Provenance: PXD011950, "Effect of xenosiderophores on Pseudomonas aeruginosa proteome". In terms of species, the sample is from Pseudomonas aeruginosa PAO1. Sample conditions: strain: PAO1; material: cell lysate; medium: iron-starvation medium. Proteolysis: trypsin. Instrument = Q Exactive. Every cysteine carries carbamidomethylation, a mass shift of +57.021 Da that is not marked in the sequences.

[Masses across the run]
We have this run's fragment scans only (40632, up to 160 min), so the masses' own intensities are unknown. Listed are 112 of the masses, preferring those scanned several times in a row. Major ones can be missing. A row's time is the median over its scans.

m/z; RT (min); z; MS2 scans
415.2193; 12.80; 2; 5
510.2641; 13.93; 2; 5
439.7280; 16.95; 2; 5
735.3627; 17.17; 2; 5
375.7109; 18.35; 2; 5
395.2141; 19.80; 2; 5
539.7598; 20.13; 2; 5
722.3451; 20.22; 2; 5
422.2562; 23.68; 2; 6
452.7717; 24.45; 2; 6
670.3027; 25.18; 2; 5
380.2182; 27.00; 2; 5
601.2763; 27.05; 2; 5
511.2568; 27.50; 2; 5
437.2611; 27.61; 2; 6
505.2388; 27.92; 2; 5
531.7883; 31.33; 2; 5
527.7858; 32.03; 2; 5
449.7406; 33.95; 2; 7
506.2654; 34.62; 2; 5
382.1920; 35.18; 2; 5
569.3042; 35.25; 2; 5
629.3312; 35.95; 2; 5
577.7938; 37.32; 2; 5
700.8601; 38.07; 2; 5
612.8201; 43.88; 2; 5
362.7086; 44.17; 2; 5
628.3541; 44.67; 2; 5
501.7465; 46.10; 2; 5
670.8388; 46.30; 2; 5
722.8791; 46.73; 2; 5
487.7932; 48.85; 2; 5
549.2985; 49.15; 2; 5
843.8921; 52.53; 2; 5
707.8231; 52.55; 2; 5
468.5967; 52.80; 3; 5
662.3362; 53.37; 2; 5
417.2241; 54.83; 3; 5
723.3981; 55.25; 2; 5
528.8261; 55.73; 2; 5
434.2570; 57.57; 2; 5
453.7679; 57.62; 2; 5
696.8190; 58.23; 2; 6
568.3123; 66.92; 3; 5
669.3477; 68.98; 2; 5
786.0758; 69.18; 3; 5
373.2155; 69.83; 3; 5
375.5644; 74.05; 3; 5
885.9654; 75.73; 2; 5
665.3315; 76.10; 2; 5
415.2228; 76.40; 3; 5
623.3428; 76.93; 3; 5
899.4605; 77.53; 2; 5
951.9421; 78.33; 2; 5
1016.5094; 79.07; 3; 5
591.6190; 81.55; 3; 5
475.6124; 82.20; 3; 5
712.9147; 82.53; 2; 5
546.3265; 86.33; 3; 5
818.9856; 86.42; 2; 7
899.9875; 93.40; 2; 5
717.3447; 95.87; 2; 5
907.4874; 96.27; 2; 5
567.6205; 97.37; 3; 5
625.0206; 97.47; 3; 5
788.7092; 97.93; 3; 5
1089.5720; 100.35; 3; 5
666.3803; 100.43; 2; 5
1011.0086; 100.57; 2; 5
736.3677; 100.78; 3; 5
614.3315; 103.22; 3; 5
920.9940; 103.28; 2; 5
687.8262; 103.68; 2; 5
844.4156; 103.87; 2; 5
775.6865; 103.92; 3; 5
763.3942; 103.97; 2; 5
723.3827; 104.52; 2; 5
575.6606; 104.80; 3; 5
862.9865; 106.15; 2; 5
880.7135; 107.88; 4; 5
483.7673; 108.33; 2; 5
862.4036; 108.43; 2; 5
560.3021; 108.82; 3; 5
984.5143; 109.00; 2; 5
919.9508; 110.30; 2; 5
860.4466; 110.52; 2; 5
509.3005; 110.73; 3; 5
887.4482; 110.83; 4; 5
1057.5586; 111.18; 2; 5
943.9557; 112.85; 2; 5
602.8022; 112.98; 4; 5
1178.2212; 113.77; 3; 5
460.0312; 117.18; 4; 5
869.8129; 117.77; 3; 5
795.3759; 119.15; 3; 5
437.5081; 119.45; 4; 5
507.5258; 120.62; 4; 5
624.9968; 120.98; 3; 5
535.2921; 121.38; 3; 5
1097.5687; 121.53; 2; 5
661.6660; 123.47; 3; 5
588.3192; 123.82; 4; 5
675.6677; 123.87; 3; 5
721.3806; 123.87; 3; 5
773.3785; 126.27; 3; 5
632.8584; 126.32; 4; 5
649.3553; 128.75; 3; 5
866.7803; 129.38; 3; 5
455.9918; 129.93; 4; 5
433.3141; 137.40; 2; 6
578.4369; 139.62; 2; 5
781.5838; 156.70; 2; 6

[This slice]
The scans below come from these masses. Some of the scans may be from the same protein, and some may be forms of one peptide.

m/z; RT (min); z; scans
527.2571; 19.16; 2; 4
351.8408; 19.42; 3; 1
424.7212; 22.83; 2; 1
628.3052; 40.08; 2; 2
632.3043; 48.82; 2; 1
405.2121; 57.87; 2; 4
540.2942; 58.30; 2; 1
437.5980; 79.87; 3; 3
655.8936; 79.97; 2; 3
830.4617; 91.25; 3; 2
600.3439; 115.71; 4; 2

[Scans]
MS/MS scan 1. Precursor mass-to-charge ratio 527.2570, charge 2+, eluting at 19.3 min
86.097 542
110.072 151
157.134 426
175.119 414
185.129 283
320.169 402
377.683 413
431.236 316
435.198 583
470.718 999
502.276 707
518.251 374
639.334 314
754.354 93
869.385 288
First choice: LADDHANAAR (confidence 99%)
Protein: Low specificity L-threonine aldolase (PA0902, G3XD13)
Interpreted peaks:
86.10,imm(L/I)
110.07,imm(H)
157.13,a2
175.12,y1
185.13,b2
320.17,y6++
377.68,y7++
431.24,y4
435.20,y8++
470.72,y9++
502.28,y5
518.25,precursor-H2O++
639.33,y6
754.35,y7
869.39,y8

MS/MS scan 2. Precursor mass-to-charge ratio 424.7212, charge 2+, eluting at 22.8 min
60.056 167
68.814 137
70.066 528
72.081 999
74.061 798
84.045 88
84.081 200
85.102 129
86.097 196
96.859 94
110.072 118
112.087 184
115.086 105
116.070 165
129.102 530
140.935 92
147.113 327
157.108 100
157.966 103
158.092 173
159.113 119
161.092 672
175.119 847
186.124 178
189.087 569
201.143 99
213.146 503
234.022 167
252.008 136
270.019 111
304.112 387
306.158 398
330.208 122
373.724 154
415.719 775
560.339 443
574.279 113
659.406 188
First choice: no reliable match

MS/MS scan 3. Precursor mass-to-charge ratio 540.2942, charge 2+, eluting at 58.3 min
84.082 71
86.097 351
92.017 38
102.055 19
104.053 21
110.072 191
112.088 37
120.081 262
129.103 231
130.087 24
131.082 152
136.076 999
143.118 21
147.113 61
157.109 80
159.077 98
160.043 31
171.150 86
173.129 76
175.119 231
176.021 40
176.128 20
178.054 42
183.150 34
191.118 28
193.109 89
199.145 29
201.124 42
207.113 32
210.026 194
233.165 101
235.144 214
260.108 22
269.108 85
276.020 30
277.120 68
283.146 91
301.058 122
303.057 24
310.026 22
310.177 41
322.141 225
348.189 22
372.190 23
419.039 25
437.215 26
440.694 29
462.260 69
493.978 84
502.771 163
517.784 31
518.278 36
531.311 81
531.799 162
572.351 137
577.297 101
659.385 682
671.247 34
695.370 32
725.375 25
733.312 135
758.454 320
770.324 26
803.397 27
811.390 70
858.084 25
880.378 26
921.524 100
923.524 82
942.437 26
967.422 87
First choice: SAYVSGQVIR (confidence 98%)
Protein: Probable short-chain dehydrogenase (PA4786, Q9HV22)
Interpreted peaks:
86.10,imm(L/I)
112.09,imm(R-NH3)
131.08,a2
136.08,imm(Y)
157.11,y1-H2O
159.08,b2
175.12,y1
322.14,b3
372.19,VSGQ internal
572.35,y5
659.39,y6
758.45,y7
921.52,y8

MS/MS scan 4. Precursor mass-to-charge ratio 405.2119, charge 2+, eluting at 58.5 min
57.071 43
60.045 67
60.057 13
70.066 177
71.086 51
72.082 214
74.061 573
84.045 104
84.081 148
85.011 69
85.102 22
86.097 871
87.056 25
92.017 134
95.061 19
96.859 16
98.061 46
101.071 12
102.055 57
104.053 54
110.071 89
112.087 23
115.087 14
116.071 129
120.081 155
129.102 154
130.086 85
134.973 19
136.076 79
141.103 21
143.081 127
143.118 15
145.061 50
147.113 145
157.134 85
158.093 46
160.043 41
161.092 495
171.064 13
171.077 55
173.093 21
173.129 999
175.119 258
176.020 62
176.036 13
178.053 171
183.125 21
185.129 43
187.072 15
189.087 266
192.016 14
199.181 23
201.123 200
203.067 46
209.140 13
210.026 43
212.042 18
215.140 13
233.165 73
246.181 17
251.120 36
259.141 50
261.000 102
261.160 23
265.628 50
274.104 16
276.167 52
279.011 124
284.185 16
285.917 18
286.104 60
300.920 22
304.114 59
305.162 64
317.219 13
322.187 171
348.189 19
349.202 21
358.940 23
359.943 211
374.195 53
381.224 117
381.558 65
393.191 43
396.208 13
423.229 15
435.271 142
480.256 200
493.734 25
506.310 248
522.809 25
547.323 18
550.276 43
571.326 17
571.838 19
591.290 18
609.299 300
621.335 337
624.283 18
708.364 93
First choice: SLEGFTR (confidence 80%); else something else (confidence 20%)
Protein: Probable short-chain dehydrogenase (PA4786, Q9HV22), if the peptide is right
Interpreted peaks:
60.05,a1
74.06,imm(T)
84.05,imm(E-H2O)
86.10,imm(L/I)
102.06,imm(E)
112.09,imm(R-NH3)
120.08,imm(F)
158.09,y1-NH3
173.13,a2
175.12,y1
201.12,b2
259.14,y2-NH3
276.17,y2
396.21,precursor-H2O++
480.26,y4
591.29,y5-H2O
609.30,y5

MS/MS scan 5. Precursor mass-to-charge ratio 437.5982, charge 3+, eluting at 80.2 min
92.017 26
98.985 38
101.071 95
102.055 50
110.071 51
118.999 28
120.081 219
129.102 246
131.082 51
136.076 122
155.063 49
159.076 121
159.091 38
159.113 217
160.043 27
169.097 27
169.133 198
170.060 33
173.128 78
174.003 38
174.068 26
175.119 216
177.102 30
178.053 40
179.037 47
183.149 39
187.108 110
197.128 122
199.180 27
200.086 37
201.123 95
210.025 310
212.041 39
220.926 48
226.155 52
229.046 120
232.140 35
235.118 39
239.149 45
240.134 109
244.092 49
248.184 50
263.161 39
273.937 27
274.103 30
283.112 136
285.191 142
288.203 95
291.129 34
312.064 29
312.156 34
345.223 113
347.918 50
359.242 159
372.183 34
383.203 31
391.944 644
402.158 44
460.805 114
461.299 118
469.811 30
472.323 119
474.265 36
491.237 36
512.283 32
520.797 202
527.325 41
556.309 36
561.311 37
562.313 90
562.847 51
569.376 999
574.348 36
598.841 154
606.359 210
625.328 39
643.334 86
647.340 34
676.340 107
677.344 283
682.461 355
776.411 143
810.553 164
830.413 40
First choice: VSADQKLPLALR (confidence 99%)
Protein: Tetratricopeptide repeat protein (PA4469, Q9HVV0)
Interpreted peaks:
101.07,imm(Q)
159.11,a2
169.10,b2-H2O
175.12,y1
187.11,b2
240.13,b3-H2O
274.10,SAD internal
285.19,y5++
288.20,y2
359.24,y3
461.30,y8-NH3++
469.81,y8++
472.32,y4
527.33,y9++
562.85,y10++
569.38,y5
606.36,y11++
682.46,y6
810.55,y7

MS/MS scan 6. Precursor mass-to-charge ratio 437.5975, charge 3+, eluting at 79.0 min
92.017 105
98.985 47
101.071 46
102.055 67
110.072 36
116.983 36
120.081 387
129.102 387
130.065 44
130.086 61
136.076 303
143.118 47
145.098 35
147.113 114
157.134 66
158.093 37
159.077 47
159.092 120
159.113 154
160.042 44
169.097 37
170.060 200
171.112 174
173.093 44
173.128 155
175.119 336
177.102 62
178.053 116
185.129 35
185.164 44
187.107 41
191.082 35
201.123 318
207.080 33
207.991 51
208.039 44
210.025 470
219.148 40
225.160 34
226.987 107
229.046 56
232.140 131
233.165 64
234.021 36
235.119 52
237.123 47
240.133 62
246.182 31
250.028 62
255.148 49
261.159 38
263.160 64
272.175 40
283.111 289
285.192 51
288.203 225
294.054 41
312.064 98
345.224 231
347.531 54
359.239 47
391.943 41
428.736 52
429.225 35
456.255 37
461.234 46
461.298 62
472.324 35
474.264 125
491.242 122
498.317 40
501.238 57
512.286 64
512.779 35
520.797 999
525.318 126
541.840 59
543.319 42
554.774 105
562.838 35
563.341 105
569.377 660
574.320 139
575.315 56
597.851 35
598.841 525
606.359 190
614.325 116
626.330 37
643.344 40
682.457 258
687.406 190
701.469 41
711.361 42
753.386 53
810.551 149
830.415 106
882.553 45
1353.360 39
The same precursor as scan 5. The peaks in common include scan 5's y3, y4, y5, y5++, y6, y7, y10++ and y11++.
First choice: VSADQKLPLALR (confidence 99%)
Protein: Tetratricopeptide repeat protein (PA4469, Q9HVV0)
Interpreted peaks:
101.07,imm(Q)
158.09,y1-NH3
159.11,a2
169.10,b2-H2O
175.12,y1
187.11,b2
240.13,b3-H2O
285.19,y5++
288.20,y2
359.24,y3
461.30,y8-NH3++
472.32,y4
562.84,y10++
569.38,y5
597.85,y11-NH3++
606.36,y11++
682.46,y6
810.55,y7

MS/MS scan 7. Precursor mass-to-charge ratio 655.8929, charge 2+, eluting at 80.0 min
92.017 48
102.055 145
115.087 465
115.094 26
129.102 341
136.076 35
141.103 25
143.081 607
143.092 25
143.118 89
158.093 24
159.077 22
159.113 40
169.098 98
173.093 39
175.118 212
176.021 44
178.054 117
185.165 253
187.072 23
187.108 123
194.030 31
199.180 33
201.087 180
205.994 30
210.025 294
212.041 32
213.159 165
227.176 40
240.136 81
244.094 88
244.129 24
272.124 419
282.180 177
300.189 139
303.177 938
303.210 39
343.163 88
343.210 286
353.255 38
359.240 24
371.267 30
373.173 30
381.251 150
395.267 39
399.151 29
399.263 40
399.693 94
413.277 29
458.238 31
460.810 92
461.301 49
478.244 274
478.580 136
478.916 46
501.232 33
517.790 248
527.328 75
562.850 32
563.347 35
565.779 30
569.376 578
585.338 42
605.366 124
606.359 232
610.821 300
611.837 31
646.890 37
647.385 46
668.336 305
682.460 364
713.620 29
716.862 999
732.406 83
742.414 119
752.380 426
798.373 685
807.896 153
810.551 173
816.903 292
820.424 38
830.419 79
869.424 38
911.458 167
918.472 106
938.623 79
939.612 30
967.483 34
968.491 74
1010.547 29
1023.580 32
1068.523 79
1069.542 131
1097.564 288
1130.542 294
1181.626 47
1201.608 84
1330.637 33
Same neutral mass as scan 6, at another charge. The peaks in common include that scan's b2, y1, y3, y5, y6, y7, y10++ and y11++.
First choice: VSADQKLPLALR (confidence 99%)
Protein: Tetratricopeptide repeat protein (PA4469, Q9HVV0)
Interpreted peaks:
158.09,y1-NH3
159.11,a2
169.10,b2-H2O
175.12,y1
187.11,b2
240.14,b3-H2O
359.24,y3
373.17,b4
461.30,y8-NH3++
501.23,b5
527.33,y9++
562.85,y10++
563.35,y10++ isotope
569.38,y5
606.36,y11++
646.89,precursor-H2O++
647.39,precursor-NH3++
682.46,y6
742.41,b7
810.55,y7
938.62,y8
1023.58,b10

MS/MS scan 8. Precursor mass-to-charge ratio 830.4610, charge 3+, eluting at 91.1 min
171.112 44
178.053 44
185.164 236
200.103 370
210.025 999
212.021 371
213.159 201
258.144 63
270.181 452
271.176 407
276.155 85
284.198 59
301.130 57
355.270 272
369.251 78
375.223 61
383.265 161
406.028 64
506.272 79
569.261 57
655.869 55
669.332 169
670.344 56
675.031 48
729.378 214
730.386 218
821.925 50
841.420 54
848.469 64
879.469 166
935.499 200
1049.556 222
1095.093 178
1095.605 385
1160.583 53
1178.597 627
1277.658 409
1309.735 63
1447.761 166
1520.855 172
First choice: none found

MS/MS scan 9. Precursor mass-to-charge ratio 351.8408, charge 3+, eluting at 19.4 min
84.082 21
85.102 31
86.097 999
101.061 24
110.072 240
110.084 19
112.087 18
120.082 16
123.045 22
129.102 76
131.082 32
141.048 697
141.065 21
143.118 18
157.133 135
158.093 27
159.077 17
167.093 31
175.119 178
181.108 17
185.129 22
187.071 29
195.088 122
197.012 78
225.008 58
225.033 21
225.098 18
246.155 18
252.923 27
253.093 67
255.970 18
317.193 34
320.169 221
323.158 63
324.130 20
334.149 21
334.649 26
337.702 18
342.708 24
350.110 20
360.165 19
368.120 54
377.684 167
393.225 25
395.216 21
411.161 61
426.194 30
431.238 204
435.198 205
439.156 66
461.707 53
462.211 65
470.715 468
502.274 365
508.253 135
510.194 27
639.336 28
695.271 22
Same neutral mass as scan 1, in a different charge state and at about the same time. Recurring here: that scan's y1, y4, y5, y6, y6++, y7++, y8++ and y9++.
First choice: LADDHANAAR (confidence 99%)
Protein: Low specificity L-threonine aldolase (PA0902, G3XD13)
Interpreted peaks:
86.10,imm(L/I)
110.07,imm(H)
112.09,imm(R-NH3)
157.13,a2
158.09,y1-NH3
159.08,AD-CO internal
175.12,y1
185.13,b2
187.07,AD internal
225.10,DH-CO internal
246.16,y2
253.09,DH internal
317.19,y3
320.17,y6++
324.13,DHA internal
368.12,DDH internal
377.68,y7++
426.19,y8-H2O++
431.24,y4
435.20,y8++
439.16,ADDH internal
461.71,y9-H2O++
470.72,y9++
502.27,y5
639.34,y6

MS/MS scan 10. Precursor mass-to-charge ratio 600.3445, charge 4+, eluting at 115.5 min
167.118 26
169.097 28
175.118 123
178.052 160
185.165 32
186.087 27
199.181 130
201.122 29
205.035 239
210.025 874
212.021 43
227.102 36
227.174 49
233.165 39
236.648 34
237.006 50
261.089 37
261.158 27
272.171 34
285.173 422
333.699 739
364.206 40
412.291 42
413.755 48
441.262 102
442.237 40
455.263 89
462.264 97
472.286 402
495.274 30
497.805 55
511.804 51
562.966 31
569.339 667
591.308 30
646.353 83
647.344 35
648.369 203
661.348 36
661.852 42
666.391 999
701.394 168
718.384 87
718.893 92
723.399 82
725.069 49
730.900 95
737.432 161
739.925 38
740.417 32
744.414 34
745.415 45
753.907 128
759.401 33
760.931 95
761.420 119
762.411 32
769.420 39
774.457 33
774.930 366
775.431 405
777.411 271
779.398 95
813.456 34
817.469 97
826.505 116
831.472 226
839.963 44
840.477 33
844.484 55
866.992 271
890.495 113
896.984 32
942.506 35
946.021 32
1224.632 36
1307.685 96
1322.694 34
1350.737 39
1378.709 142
First choice: LLKGPPNAEVRPEFLAPPPSLR (confidence 99%)
Protein: Tetratricopeptide repeat protein (PA4469, Q9HVV0)
Interpreted peaks:
169.10,AP internal
175.12,y1
186.09,NA internal
199.18,a2
201.12,SL internal
227.10,PE internal
227.17,b2
233.17,FL-CO internal
236.65,y4++
261.16,FL internal
285.17,y5++
333.70,y6++
412.29,b4
455.26,y4-NH3
472.29,y4
569.34,y5
666.39,y6
701.39,b13++
737.43,y7
739.93,y13++
774.93,b14++
775.43,b14++ isotope
831.47,b15++
839.96,y15++
866.99,b16++
896.98,y16++

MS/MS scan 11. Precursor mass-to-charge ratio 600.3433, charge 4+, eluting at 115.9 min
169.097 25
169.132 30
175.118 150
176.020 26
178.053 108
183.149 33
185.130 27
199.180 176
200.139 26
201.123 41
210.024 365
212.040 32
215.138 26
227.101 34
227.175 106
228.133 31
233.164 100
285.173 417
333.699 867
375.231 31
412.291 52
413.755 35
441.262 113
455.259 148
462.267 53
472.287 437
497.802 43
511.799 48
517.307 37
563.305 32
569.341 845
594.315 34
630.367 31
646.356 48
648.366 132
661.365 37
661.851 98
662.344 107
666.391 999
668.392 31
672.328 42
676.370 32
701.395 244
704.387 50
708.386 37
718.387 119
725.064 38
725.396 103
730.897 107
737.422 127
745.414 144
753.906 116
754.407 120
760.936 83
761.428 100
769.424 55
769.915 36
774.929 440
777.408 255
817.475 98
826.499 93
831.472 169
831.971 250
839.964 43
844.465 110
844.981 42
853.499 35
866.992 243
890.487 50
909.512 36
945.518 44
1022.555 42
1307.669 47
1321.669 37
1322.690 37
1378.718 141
The same precursor as scan 10 and at about the same time. Recurring here: scan 10's y1, y4, y5, y5++, y6, y6++, y7 and y15++.
First choice: LLKGPPNAEVRPEFLAPPPSLR (confidence 99%)
Protein: Tetratricopeptide repeat protein (PA4469, Q9HVV0)
Interpreted peaks:
169.10,AP internal
169.13,b3-H2O++
175.12,y1
185.13,LA internal
199.18,a2
201.12,SL internal
227.10,PE internal
227.18,b2
228.13,y4-NH3++
285.17,y5++
333.70,y6++
375.23,y3
412.29,b4
455.26,y4-NH3
472.29,y4
569.34,y5
666.39,y6
701.40,b13++
704.39,b20+++
737.42,y7
774.93,b14++
831.47,b15++
831.97,b15++ isotope
839.96,y15++
866.99,b16++
945.52,y17++
1022.56,y19++

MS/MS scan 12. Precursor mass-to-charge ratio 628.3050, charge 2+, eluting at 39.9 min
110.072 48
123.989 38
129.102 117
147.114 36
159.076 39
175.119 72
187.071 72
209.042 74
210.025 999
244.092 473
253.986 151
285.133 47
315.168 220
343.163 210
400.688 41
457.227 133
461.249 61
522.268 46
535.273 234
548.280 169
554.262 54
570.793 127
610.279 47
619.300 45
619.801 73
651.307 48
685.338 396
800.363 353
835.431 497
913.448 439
First choice: DAGVLDHSASQR (confidence 99%)
Protein: DUF4823 domain-containing protein (PA2955, Q9HZP3)
Interpreted peaks:
110.07,imm(H)
159.08,a2
175.12,y1
187.07,b2
244.09,b3
315.17,a4
343.16,b4
400.69,y7++
457.23,y8++
461.25,y4
535.27,y10++
548.28,y5
570.79,y11++
619.30,precursor-H2O++
685.34,y6
800.36,y7
913.45,y8

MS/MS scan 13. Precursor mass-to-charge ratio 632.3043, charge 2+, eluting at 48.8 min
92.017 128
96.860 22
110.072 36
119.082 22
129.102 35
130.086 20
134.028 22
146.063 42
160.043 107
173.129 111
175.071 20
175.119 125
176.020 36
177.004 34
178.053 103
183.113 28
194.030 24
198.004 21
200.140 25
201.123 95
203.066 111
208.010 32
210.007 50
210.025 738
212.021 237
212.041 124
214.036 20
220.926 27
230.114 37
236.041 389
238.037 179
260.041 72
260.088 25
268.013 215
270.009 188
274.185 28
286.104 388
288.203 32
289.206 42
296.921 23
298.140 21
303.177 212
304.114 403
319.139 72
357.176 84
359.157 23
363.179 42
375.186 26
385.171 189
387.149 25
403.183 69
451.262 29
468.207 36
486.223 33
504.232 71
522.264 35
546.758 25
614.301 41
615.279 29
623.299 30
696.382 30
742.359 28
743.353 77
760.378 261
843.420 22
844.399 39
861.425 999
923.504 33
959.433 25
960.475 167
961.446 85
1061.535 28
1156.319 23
First choice: SDTVTQPTAGMR (confidence 99%)
Protein: Low specificity L-threonine aldolase (PA0902, G3XD13)
Interpreted peaks:
173.13,TV-CO internal
175.07,a2
175.12,y1
183.11,TV-H2O internal
201.12,TV internal
203.07,b2
230.11,TQ internal
286.10,b3-H2O
304.11,b3
363.18,y3
375.19,a4
385.17,b4-H2O
403.18,b4
486.22,b5-H2O
504.23,b5
522.26,y10-H2O++
623.30,precursor-H2O++
742.36,y7-H2O
743.35,y7-NH3
760.38,y7
843.42,y8-H2O
844.40,y8-NH3
861.43,y8
1061.54,y10

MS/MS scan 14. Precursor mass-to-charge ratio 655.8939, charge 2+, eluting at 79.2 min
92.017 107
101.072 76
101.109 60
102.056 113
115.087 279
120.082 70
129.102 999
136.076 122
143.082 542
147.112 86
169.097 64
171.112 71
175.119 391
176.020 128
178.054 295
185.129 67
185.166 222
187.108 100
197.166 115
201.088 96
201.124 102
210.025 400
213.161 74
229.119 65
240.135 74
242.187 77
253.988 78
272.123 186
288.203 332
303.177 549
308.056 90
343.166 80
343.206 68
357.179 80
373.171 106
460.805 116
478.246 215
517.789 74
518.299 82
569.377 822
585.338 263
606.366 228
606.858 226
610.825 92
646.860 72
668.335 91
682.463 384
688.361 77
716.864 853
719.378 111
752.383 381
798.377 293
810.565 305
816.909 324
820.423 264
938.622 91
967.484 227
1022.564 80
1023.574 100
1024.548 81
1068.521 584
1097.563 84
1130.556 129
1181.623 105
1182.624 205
The same neutral mass as scan 5, in a different charge state. Recurring here: scan 5's b2, y1, y2, y5, y6, y7 and y11++.
First choice: VSADQKLPLALR (confidence 99%)
Protein: Tetratricopeptide repeat protein (PA4469, Q9HVV0)
Interpreted peaks:
101.07,imm(Q)
101.11,imm(K)
169.10,b2-H2O
175.12,y1
187.11,b2
240.14,b3-H2O
288.20,y2
373.17,b4
569.38,y5
606.37,y11++
682.46,y6
810.57,y7
938.62,y8
1023.57,b10

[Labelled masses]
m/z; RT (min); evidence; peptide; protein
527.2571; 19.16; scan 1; LADDHANAAR; Low specificity L-threonine aldolase (G3XD13)
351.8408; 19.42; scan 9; LADDHANAAR; Low specificity L-threonine aldolase (G3XD13)
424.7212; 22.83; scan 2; no label; -
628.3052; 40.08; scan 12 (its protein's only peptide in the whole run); DAGVLDHSASQR; DUF4823 domain-containing protein (Q9HZP3) (rests on one peptide)
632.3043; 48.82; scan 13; SDTVTQPTAGMR; Low specificity L-threonine aldolase (G3XD13)
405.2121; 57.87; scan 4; SLEGFTR (uncertain); Probable short-chain dehydrogenase (Q9HV22), if the peptide is right
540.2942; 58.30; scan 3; SAYVSGQVIR; Probable short-chain dehydrogenase (Q9HV22)
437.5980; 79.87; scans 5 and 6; VSADQKLPLALR; Tetratricopeptide repeat protein (Q9HVV0)
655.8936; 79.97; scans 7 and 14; VSADQKLPLALR; Tetratricopeptide repeat protein (Q9HVV0)
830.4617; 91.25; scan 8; no label; -
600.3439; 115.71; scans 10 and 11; LLKGPPNAEVRPEFLAPPPSLR; Tetratricopeptide repeat protein (Q9HVV0)

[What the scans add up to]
- Scans 1, 9 and 13: 2 peptides of Low specificity L-threonine aldolase (PA0902, G3XD13). These scans cover residues 8-19 and 251-260 of its 334 residues.
- Scans 5, 6, 7, 10, 11 and 14: 2 peptides of Tetratricopeptide repeat protein (PA4469, Q9HVV0). These scans cover residues 85-96 and 126-147 of its 149 residues.